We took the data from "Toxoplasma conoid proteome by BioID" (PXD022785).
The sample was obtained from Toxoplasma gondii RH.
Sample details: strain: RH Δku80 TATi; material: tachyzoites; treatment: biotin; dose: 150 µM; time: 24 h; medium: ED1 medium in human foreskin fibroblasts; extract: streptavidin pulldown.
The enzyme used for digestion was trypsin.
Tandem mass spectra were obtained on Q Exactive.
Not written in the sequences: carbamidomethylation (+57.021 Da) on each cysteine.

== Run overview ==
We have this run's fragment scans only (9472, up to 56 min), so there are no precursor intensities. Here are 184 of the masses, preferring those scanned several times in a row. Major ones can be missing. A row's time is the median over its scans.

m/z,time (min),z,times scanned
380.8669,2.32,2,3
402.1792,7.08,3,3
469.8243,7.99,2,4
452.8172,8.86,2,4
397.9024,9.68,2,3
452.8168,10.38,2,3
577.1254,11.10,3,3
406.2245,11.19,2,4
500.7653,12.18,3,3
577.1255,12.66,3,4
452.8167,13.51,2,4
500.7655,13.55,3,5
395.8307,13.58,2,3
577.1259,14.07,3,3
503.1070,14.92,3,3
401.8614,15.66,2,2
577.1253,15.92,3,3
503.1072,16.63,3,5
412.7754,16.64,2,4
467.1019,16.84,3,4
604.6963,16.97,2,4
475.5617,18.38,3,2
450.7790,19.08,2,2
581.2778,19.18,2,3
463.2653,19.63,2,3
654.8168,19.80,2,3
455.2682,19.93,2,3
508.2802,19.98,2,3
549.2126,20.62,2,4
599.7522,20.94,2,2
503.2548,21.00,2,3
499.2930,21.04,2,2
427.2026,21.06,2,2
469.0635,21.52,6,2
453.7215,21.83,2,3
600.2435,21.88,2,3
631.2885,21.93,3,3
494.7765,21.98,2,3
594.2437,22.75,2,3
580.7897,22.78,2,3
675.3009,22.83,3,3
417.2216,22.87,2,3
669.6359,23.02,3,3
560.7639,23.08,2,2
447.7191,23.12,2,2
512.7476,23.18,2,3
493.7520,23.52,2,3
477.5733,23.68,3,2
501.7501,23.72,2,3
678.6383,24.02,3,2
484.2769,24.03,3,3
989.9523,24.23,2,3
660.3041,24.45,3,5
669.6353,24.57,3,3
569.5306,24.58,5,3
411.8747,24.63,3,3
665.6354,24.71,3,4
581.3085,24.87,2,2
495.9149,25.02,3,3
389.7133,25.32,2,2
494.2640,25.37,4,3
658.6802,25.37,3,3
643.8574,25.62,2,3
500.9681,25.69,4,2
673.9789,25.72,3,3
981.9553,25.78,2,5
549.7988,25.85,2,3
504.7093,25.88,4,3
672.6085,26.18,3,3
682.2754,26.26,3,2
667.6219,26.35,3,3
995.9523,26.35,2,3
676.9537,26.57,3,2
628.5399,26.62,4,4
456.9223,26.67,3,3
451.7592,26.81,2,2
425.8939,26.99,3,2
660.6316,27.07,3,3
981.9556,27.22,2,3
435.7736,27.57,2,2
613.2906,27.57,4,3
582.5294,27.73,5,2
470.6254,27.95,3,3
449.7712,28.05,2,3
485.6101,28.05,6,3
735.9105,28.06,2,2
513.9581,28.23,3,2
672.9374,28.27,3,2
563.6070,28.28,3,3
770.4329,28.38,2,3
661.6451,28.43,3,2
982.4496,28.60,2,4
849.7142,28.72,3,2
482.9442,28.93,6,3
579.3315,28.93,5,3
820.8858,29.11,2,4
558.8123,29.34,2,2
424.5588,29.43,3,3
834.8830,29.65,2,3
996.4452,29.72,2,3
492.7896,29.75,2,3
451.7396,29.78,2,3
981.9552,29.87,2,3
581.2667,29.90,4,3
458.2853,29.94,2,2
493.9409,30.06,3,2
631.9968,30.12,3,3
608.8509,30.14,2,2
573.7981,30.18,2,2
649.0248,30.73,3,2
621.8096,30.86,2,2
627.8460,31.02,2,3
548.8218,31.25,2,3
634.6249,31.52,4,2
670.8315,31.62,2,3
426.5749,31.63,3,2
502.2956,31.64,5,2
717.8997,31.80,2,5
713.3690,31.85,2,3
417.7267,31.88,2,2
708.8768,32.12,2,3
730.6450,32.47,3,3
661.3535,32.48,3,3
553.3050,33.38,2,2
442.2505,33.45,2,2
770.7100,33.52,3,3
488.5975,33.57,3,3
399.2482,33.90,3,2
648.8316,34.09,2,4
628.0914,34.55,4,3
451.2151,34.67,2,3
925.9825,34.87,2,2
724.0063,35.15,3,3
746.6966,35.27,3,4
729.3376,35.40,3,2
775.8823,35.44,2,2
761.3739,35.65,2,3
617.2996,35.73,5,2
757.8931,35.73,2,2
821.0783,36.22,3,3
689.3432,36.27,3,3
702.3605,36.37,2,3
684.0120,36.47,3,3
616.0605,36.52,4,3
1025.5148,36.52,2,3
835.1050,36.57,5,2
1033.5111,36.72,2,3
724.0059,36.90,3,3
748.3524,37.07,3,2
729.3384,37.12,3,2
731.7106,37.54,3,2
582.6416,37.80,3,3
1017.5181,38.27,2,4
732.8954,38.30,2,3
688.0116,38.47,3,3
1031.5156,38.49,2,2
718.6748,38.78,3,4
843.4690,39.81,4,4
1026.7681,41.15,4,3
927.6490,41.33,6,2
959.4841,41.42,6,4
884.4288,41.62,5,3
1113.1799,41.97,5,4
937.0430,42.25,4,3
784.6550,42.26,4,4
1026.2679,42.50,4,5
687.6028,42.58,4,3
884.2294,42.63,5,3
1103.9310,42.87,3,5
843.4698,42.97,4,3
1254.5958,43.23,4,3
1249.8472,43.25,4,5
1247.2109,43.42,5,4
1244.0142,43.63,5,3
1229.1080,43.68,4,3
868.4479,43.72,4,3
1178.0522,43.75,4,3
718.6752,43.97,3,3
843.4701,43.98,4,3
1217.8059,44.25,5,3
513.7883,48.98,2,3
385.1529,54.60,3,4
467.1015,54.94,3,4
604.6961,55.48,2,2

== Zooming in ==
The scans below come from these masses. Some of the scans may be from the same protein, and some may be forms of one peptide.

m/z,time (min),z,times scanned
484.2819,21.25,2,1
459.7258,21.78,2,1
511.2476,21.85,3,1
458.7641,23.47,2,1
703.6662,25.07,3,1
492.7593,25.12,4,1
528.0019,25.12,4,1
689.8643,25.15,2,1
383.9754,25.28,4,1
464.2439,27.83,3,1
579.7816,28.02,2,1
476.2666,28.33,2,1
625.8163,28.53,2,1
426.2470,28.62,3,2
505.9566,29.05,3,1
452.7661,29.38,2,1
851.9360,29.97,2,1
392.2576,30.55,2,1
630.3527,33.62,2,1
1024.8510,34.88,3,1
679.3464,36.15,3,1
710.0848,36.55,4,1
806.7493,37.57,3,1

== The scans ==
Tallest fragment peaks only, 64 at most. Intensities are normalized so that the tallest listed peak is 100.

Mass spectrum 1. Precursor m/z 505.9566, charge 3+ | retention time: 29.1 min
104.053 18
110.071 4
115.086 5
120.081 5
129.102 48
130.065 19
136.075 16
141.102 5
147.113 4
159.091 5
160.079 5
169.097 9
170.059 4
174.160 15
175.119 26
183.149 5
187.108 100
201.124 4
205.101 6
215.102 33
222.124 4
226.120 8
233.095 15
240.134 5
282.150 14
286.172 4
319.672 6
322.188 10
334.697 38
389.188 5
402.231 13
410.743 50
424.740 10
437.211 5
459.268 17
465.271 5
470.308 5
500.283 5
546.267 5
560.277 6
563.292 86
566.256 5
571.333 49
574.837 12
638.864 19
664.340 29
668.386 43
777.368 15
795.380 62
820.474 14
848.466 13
Hits:
1. (-17.03)-QKQNRPIPPWIR (99%)
Annotated peaks: 159.091 (Imm-W) | 175.119 (y1) | 222.124 (b2-18) | 240.134 (b2) | 286.172 (y4^2+) | 319.672 (b5^2+) | 334.697 (y5^2+) | 424.740 (b7^2+) | 500.283 (precursor-17^3+) | 571.333 (y4) | 574.837 (y9^2+) | 638.864 (y10^2+) | 668.386 (y5) | 820.474 (a7) | 848.466 (b7)

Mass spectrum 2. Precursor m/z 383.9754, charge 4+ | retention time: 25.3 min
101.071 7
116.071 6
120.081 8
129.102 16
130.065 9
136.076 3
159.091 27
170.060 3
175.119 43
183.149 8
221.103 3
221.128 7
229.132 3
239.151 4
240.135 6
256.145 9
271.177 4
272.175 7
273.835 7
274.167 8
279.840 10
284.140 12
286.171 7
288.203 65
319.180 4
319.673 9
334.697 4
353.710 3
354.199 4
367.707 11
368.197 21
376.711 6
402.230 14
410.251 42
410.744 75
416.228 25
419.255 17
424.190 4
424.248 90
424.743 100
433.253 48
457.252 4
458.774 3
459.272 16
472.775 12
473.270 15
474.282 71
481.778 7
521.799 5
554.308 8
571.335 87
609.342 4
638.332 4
Relative to scan 1, this peptide measures about 17.02 Da heavier. Shared peaks include that scan's y1, y4, y4^2+ and y5^2+. Shifted by that mass, divided by the ion's charge: that scan's b7^2+ to 433.253.
Hits:
1. QKQNRPIPPWIR (99%)
Annotated peaks: 101.071 (a1) | 120.081 (b2-18^2+) | 159.091 (Imm-W) | 175.119 (y1) | 229.132 (y3-17^2+) | 239.151 (b2-18) | 240.135 (b2-17) | 256.145 (internal PW-28) | 271.177 (y2-17) | 284.140 (internal PW) | 286.171 (y4^2+) | 288.203 (y2) | 319.180 (b5-18^2+) | 319.673 (b5-17^2+) | 334.697 (y5^2+) | 367.707 (b6-18^2+) | 376.711 (b6^2+) | 424.248 (b7-18^2+) | 424.743 (b7-17^2+) | 433.253 (b7^2+) | 457.252 (y3-17) | 472.775 (b8-18^2+) | 473.270 (b8-17^2+) | 474.282 (y3) | 481.778 (b8^2+) | 554.308 (y4-17) | 571.335 (y4) | 638.332 (b5-17)

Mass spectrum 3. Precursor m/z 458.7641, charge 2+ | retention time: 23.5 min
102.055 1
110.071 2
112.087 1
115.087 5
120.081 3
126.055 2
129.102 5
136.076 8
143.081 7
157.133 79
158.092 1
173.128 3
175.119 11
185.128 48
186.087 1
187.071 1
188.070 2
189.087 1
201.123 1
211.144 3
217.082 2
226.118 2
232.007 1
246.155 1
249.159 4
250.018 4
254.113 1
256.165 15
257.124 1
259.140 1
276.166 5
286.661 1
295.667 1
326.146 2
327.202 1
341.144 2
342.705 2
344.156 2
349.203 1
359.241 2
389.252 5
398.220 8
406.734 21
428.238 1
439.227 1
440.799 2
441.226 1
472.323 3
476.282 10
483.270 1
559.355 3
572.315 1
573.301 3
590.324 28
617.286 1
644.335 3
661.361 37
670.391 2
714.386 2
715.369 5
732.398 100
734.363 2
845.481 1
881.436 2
Hits:
1. ALAANSITR (99%)
Annotated peaks: 112.087 (Imm-R-17) | 115.087 (internal AA-28) | 143.081 (internal AA) | 157.133 (a2) | 158.092 (y1-17) | 173.128 (internal SI-28) | 175.119 (y1) | 185.128 (b2) | 186.087 (internal AN) | 201.123 (internal SI) | 256.165 (b3) | 257.124 (internal AAN) | 259.140 (y2-17) | 276.166 (y2) | 286.661 (y5-18^2+) | 295.667 (y5^2+) | 327.202 (b4) | 344.156 (internal AANS) | 389.252 (y3) | 476.282 (y4) | 572.315 (y5-18) | 573.301 (y5-17) | 590.324 (y5) | 644.335 (y6-17) | 661.361 (y6) | 714.386 (y7-18) | 715.369 (y7-17) | 732.398 (y7) | 845.481 (y8)

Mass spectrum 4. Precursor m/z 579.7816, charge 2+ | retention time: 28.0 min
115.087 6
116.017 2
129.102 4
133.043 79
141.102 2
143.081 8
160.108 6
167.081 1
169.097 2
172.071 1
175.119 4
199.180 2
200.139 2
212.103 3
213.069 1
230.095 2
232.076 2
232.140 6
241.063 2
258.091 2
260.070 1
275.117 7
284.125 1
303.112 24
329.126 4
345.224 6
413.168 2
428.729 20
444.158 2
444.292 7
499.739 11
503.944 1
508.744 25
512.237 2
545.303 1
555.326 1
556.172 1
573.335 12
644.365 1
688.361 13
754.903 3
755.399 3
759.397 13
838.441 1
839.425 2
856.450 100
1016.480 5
Hits:
1. AACPADEVLGR (99%)
Annotated peaks: 115.087 (a2) | 133.043 (Imm-C(cam)) | 141.102 (internal PA-28) | 143.081 (b2) | 169.097 (internal PA) | 175.119 (y1) | 230.095 (internal CP-28) | 232.076 (internal AC) | 232.140 (y2) | 258.091 (internal CP) | 275.117 (a3) | 284.125 (internal PAD) | 303.112 (b3) | 329.126 (internal ACP) | 345.224 (y3) | 413.168 (internal PADE) | 428.729 (y8^2+) | 444.292 (y4) | 499.739 (y9-18^2+) | 508.744 (y9^2+) | 512.237 (internal PADEV) | 555.326 (y5-18) | 573.335 (y5) | 688.361 (y6) | 759.397 (y7) | 838.441 (y8-18) | 839.425 (y8-17) | 856.450 (y8) | 1016.480 (y9)

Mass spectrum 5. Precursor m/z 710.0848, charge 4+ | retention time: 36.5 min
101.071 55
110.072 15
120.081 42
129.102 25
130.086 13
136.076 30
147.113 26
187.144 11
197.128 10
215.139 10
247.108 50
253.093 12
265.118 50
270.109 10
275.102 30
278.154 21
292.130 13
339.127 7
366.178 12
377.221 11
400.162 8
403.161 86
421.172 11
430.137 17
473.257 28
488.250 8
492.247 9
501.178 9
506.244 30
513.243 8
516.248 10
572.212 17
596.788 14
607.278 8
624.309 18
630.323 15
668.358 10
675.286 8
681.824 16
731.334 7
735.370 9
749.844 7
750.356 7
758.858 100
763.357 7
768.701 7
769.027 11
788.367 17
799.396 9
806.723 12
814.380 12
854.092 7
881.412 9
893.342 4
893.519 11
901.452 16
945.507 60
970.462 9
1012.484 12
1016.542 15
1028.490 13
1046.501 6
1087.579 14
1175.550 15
Hits:
1. EYQIIDHFFQPGN(+0.98)CAAPLKDDVMK (98%)
Annotated peaks: 101.071 (Imm-Q) | 110.072 (Imm-H) | 120.081 (Imm-F) | 129.102 (y1-18) | 130.086 (y1-17) | 136.076 (Imm-Y) | 147.113 (y1) | 253.093 (internal DH) | 265.118 (a2) | 270.109 (internal PGN(+0.98)) | 275.102 (b2-18) | 278.154 (y2) | 292.130 (internal YQ) | 366.178 (internal IDH) | 377.221 (y3) | 400.162 (internal DHF) | 403.161 (b3-18) | 421.172 (b3) | 430.137 (internal PGN(+0.98)C) | 473.257 (y8^2+) | 492.247 (y4) | 501.178 (internal PGN(+0.98)CA) | 506.244 (y14^3+) | 513.243 (internal IDHF) | 516.248 (b4-18) | 572.212 (internal PGN(+0.98)CAA) | 607.278 (y5) | 624.309 (y11^2+) | 668.358 (internal PLKDDV) | 681.824 (y12^2+) | 735.370 (y6) | 750.356 (y14-17^2+) | 758.858 (y14^2+) | 768.701 (y20^3+) | 814.380 (y15-17^2+) | 881.412 (b7-18) | 945.507 (y8) | 1016.542 (y9) | 1028.490 (b8-18) | 1046.501 (b8) | 1087.579 (y10) | 1175.550 (b9-18)

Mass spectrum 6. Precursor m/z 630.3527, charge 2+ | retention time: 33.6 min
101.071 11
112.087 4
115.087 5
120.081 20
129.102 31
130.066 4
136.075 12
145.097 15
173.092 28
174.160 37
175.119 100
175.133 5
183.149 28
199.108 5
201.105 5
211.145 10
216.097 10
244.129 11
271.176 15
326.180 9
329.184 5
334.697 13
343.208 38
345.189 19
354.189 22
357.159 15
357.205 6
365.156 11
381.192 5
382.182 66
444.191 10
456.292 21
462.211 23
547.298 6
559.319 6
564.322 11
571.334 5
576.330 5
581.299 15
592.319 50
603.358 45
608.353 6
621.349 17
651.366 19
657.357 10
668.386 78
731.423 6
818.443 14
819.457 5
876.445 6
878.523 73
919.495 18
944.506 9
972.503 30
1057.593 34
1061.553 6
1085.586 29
Relative to scan 1, this peptide measures about 256.16 Da lighter. Recurring here: scan 1's y1, y4, y5 and y5^2+. Moved by the same mass: scan 1's b7 to 592.319 (b5 here).
Hits:
1. (-17.03)-QNRPIPPWIR (99%)
Annotated peaks: 101.071 (Imm-Q) | 112.087 (Imm-R-17) | 175.119 (y1) | 183.149 (internal PI-28) | 211.145 (internal PI) | 271.176 (y2-17) | 326.180 (y5-17^2+) | 334.697 (y5^2+) | 345.189 (b6^2+) | 354.189 (a3) | 365.156 (b3-17) | 381.192 (internal PPW) | 382.182 (b3) | 462.211 (b4-17) | 564.322 (a5) | 571.334 (y4) | 592.319 (b5) | 621.349 (precursor-18^2+) | 651.366 (y5-17) | 668.386 (y5) | 878.523 (y7) | 944.506 (a8) | 972.503 (b8) | 1057.593 (a9) | 1085.586 (b9)

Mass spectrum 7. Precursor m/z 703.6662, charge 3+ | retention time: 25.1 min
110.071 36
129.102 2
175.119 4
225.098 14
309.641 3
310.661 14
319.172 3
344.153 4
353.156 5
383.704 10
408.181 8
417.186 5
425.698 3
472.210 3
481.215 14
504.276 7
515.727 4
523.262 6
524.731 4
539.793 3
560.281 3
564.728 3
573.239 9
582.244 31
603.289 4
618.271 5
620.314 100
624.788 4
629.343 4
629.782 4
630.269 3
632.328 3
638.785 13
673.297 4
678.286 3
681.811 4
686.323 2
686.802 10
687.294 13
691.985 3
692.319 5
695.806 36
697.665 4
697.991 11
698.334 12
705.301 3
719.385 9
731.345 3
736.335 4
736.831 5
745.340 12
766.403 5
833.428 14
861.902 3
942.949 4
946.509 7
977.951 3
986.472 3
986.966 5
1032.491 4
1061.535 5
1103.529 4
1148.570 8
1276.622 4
Hits:
1. HSAANHSQQSDLNVPGFSGR (99%)
Annotated peaks: 110.071 (Imm-H) | 175.119 (y1) | 225.098 (b2) | 309.641 (b6^2+) | 310.661 (y6^2+) | 319.172 (y3) | 344.153 (b7-18^2+) | 353.156 (b7^2+) | 408.181 (b8-18^2+) | 417.186 (b8^2+) | 472.210 (b9-18^2+) | 481.215 (b5) | 515.727 (b10-18^2+) | 523.262 (y5) | 524.731 (b10^2+) | 573.239 (b11-18^2+) | 582.244 (b11^2+) | 603.289 (y6-17) | 618.271 (b6) | 620.314 (y6) | 629.782 (b12-18^2+) | 630.269 (b12-17^2+) | 638.785 (b12^2+) | 686.802 (b13-18^2+) | 687.294 (b7-18) | 695.806 (b13^2+) | 697.665 (precursor-18^3+) | 697.991 (precursor-17^3+) | 705.301 (b7) | 719.385 (y7) | 736.335 (b14-18^2+) | 736.831 (b14-17^2+) | 745.340 (b14^2+) | 833.428 (y8) | 942.949 (y18^2+) | 946.509 (y9) | 977.951 (y19-17^2+) | 986.472 (y19^2+) | 986.966 (y19^2+ 13C) | 1061.535 (y10) | 1148.570 (y11) | 1276.622 (y12)

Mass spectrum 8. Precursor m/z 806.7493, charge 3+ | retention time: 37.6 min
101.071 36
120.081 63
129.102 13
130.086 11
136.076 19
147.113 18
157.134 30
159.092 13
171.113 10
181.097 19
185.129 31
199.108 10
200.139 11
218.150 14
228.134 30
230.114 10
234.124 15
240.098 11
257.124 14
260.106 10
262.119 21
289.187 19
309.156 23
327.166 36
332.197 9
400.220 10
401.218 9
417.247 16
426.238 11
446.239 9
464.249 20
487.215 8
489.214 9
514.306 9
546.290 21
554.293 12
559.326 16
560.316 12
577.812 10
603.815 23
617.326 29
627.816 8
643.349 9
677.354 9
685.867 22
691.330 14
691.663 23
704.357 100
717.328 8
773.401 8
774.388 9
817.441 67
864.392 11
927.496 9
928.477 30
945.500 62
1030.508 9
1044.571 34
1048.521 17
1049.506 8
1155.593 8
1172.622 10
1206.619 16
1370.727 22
Hits: unknown
Part of the spectrum fits: ALFNLTMQQPTQVQLSAEQAAK [z=3] - 147.113 (y1) | 185.129 (b2) | 218.150 (y2) | 289.187 (y3) | 332.197 (b3) | 417.247 (y4) | 446.239 (b4) | 546.290 (y5) | 559.326 (b5) | 617.326 (y6) | 704.357 (y7) | 817.441 (y8) | 945.500 (y9) | 1044.571 (y10) | 1172.622 (y11) | 1370.727 (y13)

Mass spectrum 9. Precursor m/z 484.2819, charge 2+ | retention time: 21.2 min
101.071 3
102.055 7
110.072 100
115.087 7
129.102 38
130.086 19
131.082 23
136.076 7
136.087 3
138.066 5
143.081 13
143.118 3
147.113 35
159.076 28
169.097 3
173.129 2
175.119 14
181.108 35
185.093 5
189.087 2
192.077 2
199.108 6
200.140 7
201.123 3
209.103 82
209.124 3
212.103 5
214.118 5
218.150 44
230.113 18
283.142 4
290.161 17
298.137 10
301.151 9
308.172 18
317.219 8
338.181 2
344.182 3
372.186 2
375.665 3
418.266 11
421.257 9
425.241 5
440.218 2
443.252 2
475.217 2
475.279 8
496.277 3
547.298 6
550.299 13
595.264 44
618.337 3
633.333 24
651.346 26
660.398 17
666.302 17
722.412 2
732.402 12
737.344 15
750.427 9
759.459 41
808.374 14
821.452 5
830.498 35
Hits:
1. HAVLETVAK (99%)
Annotated peaks: 102.055 (Imm-E) | 110.072 (Imm-H) | 129.102 (y1-18) | 130.086 (y1-17) | 147.113 (y1) | 181.108 (a2) | 200.140 (y2-18) | 201.123 (y2-17) | 209.103 (b2) | 218.150 (y2) | 290.161 (b3-18) | 308.172 (b3) | 317.219 (y3) | 344.182 (internal LET) | 418.266 (y4) | 421.257 (b4) | 443.252 (internal VLET) | 475.279 (precursor-18^2+) | 550.299 (b5) | 633.333 (b6-18) | 651.346 (b6) | 660.398 (y6) | 732.402 (b7-18) | 759.459 (y7) | 821.452 (b8) | 830.498 (y8)
Likely co-fragmented peptide: SAAAAPCYR [z=2] - 159.076 (b2) | 175.119 (y1) | 230.113 (b3) | 301.151 (b4) | 338.181 (y2) | 372.186 (b5) | 595.264 (y4) | 666.302 (y5) | 737.344 (y6) | 808.374 (y7)

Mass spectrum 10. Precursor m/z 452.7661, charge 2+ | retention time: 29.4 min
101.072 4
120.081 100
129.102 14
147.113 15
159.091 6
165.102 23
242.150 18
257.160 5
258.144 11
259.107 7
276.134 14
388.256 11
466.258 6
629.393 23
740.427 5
Hits:
1. FQLQIQK (90%)
Annotated peaks: 101.072 (Imm-Q) | 120.081 (Imm-F) | 129.102 (y1-18) | 147.113 (y1) | 242.150 (internal QL) | 257.160 (y2-18) | 258.144 (y2-17) | 259.107 (b2-17) | 276.134 (b2) | 388.256 (y3) | 629.393 (y5) | 740.427 (y6-17)

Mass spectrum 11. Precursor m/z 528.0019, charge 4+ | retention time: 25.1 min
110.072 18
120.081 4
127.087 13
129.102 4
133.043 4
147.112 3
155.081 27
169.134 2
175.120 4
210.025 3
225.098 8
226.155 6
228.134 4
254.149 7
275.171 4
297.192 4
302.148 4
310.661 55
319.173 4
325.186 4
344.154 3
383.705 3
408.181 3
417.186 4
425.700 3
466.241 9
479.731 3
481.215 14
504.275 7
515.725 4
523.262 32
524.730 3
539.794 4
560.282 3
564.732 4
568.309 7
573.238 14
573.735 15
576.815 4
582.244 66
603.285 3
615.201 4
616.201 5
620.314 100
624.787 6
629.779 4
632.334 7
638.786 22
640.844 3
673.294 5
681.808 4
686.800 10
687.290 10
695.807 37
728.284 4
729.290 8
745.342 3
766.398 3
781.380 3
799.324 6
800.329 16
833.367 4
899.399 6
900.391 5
Same neutral mass as scan 7, at another charge and at about the same time. Recurring here: that scan's b12^2+, b13^2+, b14^2+, y1, y3, y5, y6 and y6^2+.
Hits:
1. HSAANHSQQSDLNVPGFSGR (99%)
Annotated peaks: 110.072 (Imm-H) | 120.081 (Imm-F) | 127.087 (internal PG-28) | 155.081 (internal PG) | 175.120 (y1) | 225.098 (b2) | 228.134 (internal LN) | 254.149 (internal VPG) | 302.148 (y3-17) | 310.661 (y6^2+) | 319.173 (y3) | 344.154 (b7-18^2+) | 408.181 (b8-18^2+) | 417.186 (b8^2+) | 466.241 (y4) | 481.215 (b5) | 515.725 (b10-18^2+) | 523.262 (y5) | 524.730 (b10^2+) | 573.238 (b11-18^2+) | 573.735 (b11-17^2+) | 582.244 (b11^2+) | 603.285 (y6-17) | 620.314 (y6) | 629.779 (b12-18^2+) | 638.786 (b12^2+) | 686.800 (b13-18^2+) | 687.290 (b7-18) | 695.807 (b13^2+) | 745.342 (b14^2+) | 833.367 (b8)

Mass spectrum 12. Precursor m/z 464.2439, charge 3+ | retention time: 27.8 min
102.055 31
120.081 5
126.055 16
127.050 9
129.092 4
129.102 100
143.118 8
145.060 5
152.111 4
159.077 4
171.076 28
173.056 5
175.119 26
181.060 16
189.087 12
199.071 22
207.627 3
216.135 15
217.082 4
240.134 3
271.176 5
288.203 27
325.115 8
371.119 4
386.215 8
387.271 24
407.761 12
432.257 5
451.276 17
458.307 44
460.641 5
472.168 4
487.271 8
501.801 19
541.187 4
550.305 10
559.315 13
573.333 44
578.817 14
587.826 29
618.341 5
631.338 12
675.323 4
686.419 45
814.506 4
Hits:
1. ESGDTSKLDAVLR (99%)
Annotated peaks: 102.055 (a1) | 127.050 (internal SG-18) | 145.060 (internal SG) | 173.056 (internal GD) | 175.119 (y1) | 189.087 (a2) | 199.071 (b2-18) | 216.135 (internal SK) | 217.082 (b2) | 271.176 (y2-17) | 288.203 (y2) | 371.119 (b4-18) | 387.271 (y3) | 407.761 (y7^2+) | 451.276 (y8^2+) | 458.307 (y4) | 472.168 (b5-18) | 501.801 (y9^2+) | 550.305 (y10-18^2+) | 559.315 (y10^2+) | 573.333 (y5) | 578.817 (y11-18^2+) | 587.826 (y11^2+) | 631.338 (y12^2+) | 686.419 (y6) | 814.506 (y7)

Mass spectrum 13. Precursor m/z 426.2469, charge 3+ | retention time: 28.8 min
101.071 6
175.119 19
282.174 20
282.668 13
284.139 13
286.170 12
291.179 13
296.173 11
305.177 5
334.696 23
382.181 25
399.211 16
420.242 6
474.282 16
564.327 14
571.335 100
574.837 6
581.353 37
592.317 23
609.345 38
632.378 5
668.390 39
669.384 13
Relative to scan 6, the neutral mass is about 17.03 Da heavier. The peaks in common include that scan's y1, y4, y5 and y5^2+. Shifted by that mass: scan 6's b3 to 399.211, b5 to 609.345.
Hits:
1. QNRPIPPWIR (99%)
Annotated peaks: 101.071 (a1) | 175.119 (y1) | 284.139 (internal PW) | 286.170 (y4^2+) | 296.173 (b5-18^2+) | 305.177 (b5^2+) | 334.696 (y5^2+) | 382.181 (b3-17) | 399.211 (b3) | 420.242 (precursor-18^3+) | 474.282 (y3) | 571.335 (y4) | 574.837 (y9^2+) | 581.353 (a5) | 592.317 (b5-17) | 609.345 (b5) | 668.390 (y5)

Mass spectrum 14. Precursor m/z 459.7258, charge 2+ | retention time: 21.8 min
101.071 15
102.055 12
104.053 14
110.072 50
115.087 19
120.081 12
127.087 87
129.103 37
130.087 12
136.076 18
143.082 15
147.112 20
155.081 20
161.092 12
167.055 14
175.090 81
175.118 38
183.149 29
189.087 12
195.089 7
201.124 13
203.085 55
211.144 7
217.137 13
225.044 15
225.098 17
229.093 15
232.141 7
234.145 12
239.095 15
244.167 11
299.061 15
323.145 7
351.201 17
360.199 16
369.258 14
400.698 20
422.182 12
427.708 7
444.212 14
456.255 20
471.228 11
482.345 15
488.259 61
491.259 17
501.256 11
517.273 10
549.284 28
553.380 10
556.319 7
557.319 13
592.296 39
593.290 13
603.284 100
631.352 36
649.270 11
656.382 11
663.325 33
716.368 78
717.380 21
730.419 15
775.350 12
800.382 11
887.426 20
Hits:
1. AMIDQANR (90%)
Annotated peaks: 101.071 (Imm-Q) | 104.053 (Imm-M) | 175.090 (a2) | 175.118 (y1) | 203.085 (b2) | 360.199 (y3) | 471.228 (y4-17) | 488.259 (y4) | 603.284 (y5) | 716.368 (y6)

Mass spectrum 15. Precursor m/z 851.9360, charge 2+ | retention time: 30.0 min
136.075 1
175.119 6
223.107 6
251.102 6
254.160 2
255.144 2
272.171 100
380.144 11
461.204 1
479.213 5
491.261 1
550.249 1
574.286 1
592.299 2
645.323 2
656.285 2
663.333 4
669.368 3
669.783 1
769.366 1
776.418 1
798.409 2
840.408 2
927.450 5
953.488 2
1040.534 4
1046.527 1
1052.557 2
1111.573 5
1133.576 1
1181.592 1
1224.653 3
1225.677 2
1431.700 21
Hits:
1. SYEVLAIEEGPKDPR (99%)
Annotated peaks: 136.075 (Imm-Y) | 175.119 (y1) | 223.107 (a2) | 251.102 (b2) | 254.160 (y2-18) | 255.144 (y2-17) | 272.171 (y2) | 380.144 (b3) | 461.204 (b4-18) | 479.213 (b4) | 574.286 (b5-18) | 592.299 (b5) | 645.323 (b6-18) | 663.333 (b6) | 669.368 (y6) | 776.418 (b7) | 798.409 (y7) | 927.450 (y8) | 1040.534 (y9) | 1111.573 (y10) | 1224.653 (y11) | 1431.700 (b13)

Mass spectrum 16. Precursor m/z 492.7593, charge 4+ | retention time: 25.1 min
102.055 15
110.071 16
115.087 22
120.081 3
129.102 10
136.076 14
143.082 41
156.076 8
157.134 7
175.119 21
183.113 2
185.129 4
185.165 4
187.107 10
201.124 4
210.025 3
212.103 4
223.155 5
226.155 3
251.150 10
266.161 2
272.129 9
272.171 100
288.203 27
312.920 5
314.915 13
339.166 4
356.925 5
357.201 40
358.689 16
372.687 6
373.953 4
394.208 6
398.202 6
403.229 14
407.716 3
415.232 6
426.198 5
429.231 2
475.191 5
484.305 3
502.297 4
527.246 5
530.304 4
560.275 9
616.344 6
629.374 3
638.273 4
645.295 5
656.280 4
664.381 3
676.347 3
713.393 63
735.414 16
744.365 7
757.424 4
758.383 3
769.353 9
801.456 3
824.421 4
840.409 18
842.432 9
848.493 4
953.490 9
Relative to scan 15, this peptide measures about 265.15 Da heavier. The peaks in common include that scan's y1 and y2. Moved by the same mass: that scan's b3 to 645.295 (b5 here), b4 to 744.365 (b6 here).
Hits:
1. HKSYEVLAIEEGPKDPR (90%)
Annotated peaks: 102.055 (Imm-E) | 110.071 (Imm-H) | 136.076 (Imm-Y) | 175.119 (y1) | 266.161 (b2) | 272.171 (y2) | 372.687 (b6^2+) | 398.202 (internal GPKD) | 429.231 (b7^2+) | 645.295 (b5) | 744.365 (b6)

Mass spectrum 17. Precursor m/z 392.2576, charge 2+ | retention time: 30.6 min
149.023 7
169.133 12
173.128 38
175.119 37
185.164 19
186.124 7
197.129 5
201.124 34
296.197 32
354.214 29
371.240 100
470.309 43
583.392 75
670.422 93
Hits:
1. LSLVPVR (99%)
Annotated peaks: 169.133 (internal VP-28) | 173.128 (a2) | 175.119 (y1) | 197.129 (internal VP) | 201.124 (b2) | 296.197 (b3-18) | 354.214 (y3-17) | 371.240 (y3) | 470.309 (y4) | 583.392 (y5) | 670.422 (y6)

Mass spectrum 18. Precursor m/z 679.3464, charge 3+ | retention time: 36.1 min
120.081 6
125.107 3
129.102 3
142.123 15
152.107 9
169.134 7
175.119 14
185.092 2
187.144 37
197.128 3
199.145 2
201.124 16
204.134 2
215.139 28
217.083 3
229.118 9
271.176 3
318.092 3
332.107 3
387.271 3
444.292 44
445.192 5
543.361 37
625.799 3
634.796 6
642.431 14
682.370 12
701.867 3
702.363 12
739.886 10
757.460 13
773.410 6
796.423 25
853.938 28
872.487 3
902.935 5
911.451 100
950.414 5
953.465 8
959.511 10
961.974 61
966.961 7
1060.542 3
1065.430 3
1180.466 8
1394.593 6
Hits:
1. LTDDIDRFTSDDVVGVLR (99%)
Annotated peaks: 120.081 (Imm-F) | 175.119 (y1) | 187.144 (a2) | 197.128 (b2-18) | 199.145 (internal VV) | 201.124 (internal DI-28) | 215.139 (b2) | 217.083 (internal TD) | 229.118 (internal DI) | 271.176 (y2-17) | 318.092 (internal SDD) | 332.107 (internal TDD) | 387.271 (y3) | 444.292 (y4) | 445.192 (b4) | 543.361 (y5) | 642.431 (y6) | 682.370 (y12^2+) | 739.886 (y13^2+) | 757.460 (y7) | 796.423 (y14^2+) | 853.938 (y15^2+) | 872.487 (y8) | 902.935 (y16-17^2+) | 911.451 (y16^2+) | 953.465 (y17-17^2+) | 959.511 (y9) | 961.974 (y17^2+) | 1394.593 (b12)

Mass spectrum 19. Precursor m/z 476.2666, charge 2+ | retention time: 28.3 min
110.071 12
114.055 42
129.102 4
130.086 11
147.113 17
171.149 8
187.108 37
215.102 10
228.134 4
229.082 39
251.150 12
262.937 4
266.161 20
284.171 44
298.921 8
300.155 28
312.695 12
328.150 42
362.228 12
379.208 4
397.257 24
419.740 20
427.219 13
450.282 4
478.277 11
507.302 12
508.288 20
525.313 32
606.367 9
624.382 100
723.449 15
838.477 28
Hits:
1. (+42.01)-ADVVQLHK (99%)
Annotated peaks: 110.071 (Imm-H) | 114.055 (b1) | 129.102 (y1-18) | 130.086 (y1-17) | 147.113 (y1) | 187.108 (internal DV-28) | 215.102 (internal DV) | 228.134 (internal VQ) | 229.082 (b2) | 251.150 (internal LH) | 266.161 (y2-18) | 284.171 (y2) | 300.155 (a3) | 312.695 (y5^2+) | 328.150 (b3) | 362.228 (y6^2+) | 379.208 (internal QLH) | 397.257 (y3) | 419.740 (y7^2+) | 427.219 (b4) | 478.277 (internal VQLH) | 507.302 (y4-18) | 508.288 (y4-17) | 525.313 (y4) | 624.382 (y5) | 723.449 (y6) | 838.477 (y7)

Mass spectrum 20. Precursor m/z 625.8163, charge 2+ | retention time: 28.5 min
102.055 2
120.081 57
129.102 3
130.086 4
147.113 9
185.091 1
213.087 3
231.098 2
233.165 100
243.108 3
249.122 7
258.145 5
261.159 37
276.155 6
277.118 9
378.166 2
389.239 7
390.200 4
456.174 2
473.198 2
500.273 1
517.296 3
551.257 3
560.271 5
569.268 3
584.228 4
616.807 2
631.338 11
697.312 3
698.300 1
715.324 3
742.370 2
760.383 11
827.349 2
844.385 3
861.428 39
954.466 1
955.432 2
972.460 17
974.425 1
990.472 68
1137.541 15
Hits:
1. LFETENQLEK (99%)
Annotated peaks: 102.055 (Imm-E) | 120.081 (Imm-F) | 129.102 (y1-18) | 130.086 (y1-17) | 147.113 (y1) | 213.087 (internal ET-18) | 231.098 (internal ET) | 233.165 (a2) | 243.108 (internal NQ) | 249.122 (internal FE-28) | 258.145 (y2-18) | 261.159 (b2) | 276.155 (y2) | 277.118 (internal FE) | 378.166 (internal FET) | 389.239 (y3) | 390.200 (b3) | 473.198 (internal TENQ) | 500.273 (y4-17) | 517.296 (y4) | 560.271 (y9-18^2+) | 569.268 (y9^2+) | 616.807 (precursor-18^2+) | 631.338 (y5) | 742.370 (y6-18) | 760.383 (y6) | 844.385 (b7-18) | 861.428 (y7) | 972.460 (y8-18) | 990.472 (y8) | 1137.541 (y9)

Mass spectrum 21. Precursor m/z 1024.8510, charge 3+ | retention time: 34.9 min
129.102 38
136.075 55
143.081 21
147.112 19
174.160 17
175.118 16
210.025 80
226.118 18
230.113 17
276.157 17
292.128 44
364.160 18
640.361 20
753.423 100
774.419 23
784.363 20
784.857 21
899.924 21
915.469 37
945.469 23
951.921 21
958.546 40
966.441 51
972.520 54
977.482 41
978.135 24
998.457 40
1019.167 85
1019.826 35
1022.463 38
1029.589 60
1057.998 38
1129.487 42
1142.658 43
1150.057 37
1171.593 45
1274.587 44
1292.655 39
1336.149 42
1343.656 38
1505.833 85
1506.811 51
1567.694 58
Hits:
1. AASTASGSVEHMPQNVPEHLAALGTNLLEK (90%)
Annotated peaks: 129.102 (y1-18) | 143.081 (b2) | 147.112 (y1) | 226.118 (internal PQ) | 230.113 (b3) | 276.157 (y2) | 364.160 (internal PEH) | 640.361 (y12^2+) | 753.423 (y14^2+) | 784.363 (b16^2+) | 958.546 (y9) | 972.520 (y18^2+) | 998.457 (b11) | 1019.167 (precursor-17^3+) | 1022.463 (b20^2+) | 1029.589 (y10) | 1057.998 (b21^2+) | 1129.487 (b12) | 1142.658 (y11) | 1150.057 (b23^2+) | 1292.655 (y24^2+) | 1505.833 (y14) | 1567.694 (b16)

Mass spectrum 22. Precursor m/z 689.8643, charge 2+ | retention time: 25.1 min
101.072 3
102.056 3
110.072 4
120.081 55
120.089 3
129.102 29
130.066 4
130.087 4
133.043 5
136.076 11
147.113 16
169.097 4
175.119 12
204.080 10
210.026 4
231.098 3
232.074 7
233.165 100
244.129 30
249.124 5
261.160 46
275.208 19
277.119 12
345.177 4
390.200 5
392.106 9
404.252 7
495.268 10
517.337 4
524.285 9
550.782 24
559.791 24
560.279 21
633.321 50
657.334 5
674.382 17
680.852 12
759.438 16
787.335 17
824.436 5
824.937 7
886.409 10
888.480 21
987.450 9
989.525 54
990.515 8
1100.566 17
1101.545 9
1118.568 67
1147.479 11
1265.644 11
Relative to scan 20, the neutral mass is about 128.10 Da heavier. Shared peaks include scan 20's b2, b3 and y1. Moved by the same mass: scan 20's y2 to 404.252 (y3 here), y3 to 517.337 (y4 here), y5 to 759.438 (y6 here), y6 to 888.480 (y7 here), y7 to 989.525 (y8 here).
Hits:
1. LFETENQLEKK (99%)
Annotated peaks: 101.072 (Imm-Q) | 102.056 (Imm-E) | 120.081 (Imm-F) | 129.102 (y1-18) | 130.087 (y1-17) | 147.113 (y1) | 231.098 (internal ET) | 233.165 (a2) | 249.124 (internal FE-28) | 261.160 (b2) | 275.208 (y2) | 277.119 (internal FE) | 390.200 (b3) | 404.252 (y3) | 495.268 (y8^2+) | 517.337 (y4) | 550.782 (y9-18^2+) | 559.791 (y9^2+) | 633.321 (y10^2+) | 680.852 (precursor-18^2+) | 759.438 (y6) | 888.480 (y7) | 989.525 (y8) | 1100.566 (y9-18) | 1101.545 (y9-17) | 1118.568 (y9) | 1265.644 (y10)

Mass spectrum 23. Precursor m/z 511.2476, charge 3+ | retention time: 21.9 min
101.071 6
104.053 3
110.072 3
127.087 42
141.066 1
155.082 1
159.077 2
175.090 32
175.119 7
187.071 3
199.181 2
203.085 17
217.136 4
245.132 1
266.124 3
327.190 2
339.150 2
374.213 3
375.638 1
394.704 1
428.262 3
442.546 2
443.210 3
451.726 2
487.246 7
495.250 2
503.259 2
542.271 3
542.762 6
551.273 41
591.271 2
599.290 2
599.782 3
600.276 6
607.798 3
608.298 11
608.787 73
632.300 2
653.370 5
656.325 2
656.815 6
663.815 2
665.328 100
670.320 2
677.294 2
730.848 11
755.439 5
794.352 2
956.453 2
Hits:
1. AMIDQANREEQAR (99%)
Annotated peaks: 101.071 (Imm-Q) | 104.053 (Imm-M) | 175.090 (a2) | 175.119 (y1) | 203.085 (b2) | 217.136 (internal MI-28) | 245.132 (internal MI) | 374.213 (y3) | 394.704 (y6^2+) | 443.210 (y7-17^2+) | 451.726 (y7^2+) | 487.246 (y8^2+) | 503.259 (y4) | 542.271 (y9-18^2+) | 542.762 (y9-17^2+) | 551.273 (y9^2+) | 599.782 (y10-18^2+) | 600.276 (y10-17^2+) | 608.787 (y10^2+) | 632.300 (y5) | 656.325 (y11-18^2+) | 656.815 (y11-17^2+) | 665.328 (y11^2+) | 730.848 (y12^2+) | 956.453 (y8-17)

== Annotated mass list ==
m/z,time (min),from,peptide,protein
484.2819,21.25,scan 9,HAVLETVAK,Putative Pb-reticulocyte-binding protein (A0A125YNU0)
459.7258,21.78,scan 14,AMIDQANR,Putative Pb-reticulocyte-binding protein (A0A125YNU0)
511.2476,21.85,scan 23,AMIDQANREEQAR,Putative Pb-reticulocyte-binding protein (A0A125YNU0)
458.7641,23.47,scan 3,ALAANSITR,Putative Pb-reticulocyte-binding protein (A0A125YNU0)
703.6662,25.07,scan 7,HSAANHSQQSDLNVPGFSGR,Uncharacterized protein (B6K9X9)
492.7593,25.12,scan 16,HKSYEVLAIEEGPKDPR,Uncharacterized protein (B6K9X9)
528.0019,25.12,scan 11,HSAANHSQQSDLNVPGFSGR,Uncharacterized protein (B6K9X9)
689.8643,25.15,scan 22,LFETENQLEKK,Uncharacterized protein (B6K9X9)
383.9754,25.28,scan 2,QKQNRPIPPWIR,Ribosomal protein RPL39 (A0A125YT89)
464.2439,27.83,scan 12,ESGDTSKLDAVLR,Uncharacterized protein (B6K9X9)
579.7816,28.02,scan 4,AACPADEVLGR,Uncharacterized protein (B6K9X9)
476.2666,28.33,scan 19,(+42.01)-ADVVQLHK,Uncharacterized protein (B6K9X9)
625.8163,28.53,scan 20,LFETENQLEK,Uncharacterized protein (B6K9X9)
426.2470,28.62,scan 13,QNRPIPPWIR,Ribosomal protein RPL39 (A0A125YT89)
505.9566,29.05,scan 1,(-17.03)-QKQNRPIPPWIR,Ribosomal protein RPL39 (A0A125YT89)
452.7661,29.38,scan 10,FQLQIQK,Putative Pb-reticulocyte-binding protein (A0A125YNU0)
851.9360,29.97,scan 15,SYEVLAIEEGPKDPR,Uncharacterized protein (B6K9X9)
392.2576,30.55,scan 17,LSLVPVR,Small ribosomal subunit protein uS5 (B9PZF2)
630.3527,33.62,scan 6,(-17.03)-QNRPIPPWIR,Ribosomal protein RPL39 (A0A125YT89)
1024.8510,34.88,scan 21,AASTASGSVEHMPQNVPEHLAALGTNLLEK,Uncharacterized protein (B6K9X9)
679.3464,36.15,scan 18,LTDDIDRFTSDDVVGVLR,Putative Pb-reticulocyte-binding protein (A0A125YNU0)
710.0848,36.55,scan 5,EYQIIDHFFQPGN(+0.98)CAAPLKDDVMK,Small ribosomal subunit protein uS5 (B9PZF2)
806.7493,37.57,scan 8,unknown,-

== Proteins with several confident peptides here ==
- Scans 1, 2, 6 and 13: 2 peptides of Ribosomal protein RPL39 (TGVEG_254620, A0A125YT89). These scans cover residues 34-45 of its 68 residues.
- Scans 3, 9, 10, 14, 18 and 23: 6 peptides of Putative Pb-reticulocyte-binding protein (BN1205_060210, A0A125YNU0). These scans cover residues 193-201, 327-353, 519-531 and 552-558 of its 645 residues.
- Scans 4, 7, 11, 12, 15, 16, 19, 20, 21 and 22: 9 peptides of Uncharacterized protein (BN1205_092960, B6K9X9). These scans cover residues 2-9, 138-154, 162-172, 188-207, 294-304, 359-371 and 582-611 of its 654 residues.
- Scans 5 and 17: 2 peptides of Small ribosomal subunit protein uS5 (BN1205_106930, B9PZF2). These scans cover residues 67-90 and 142-148 of its 269 residues.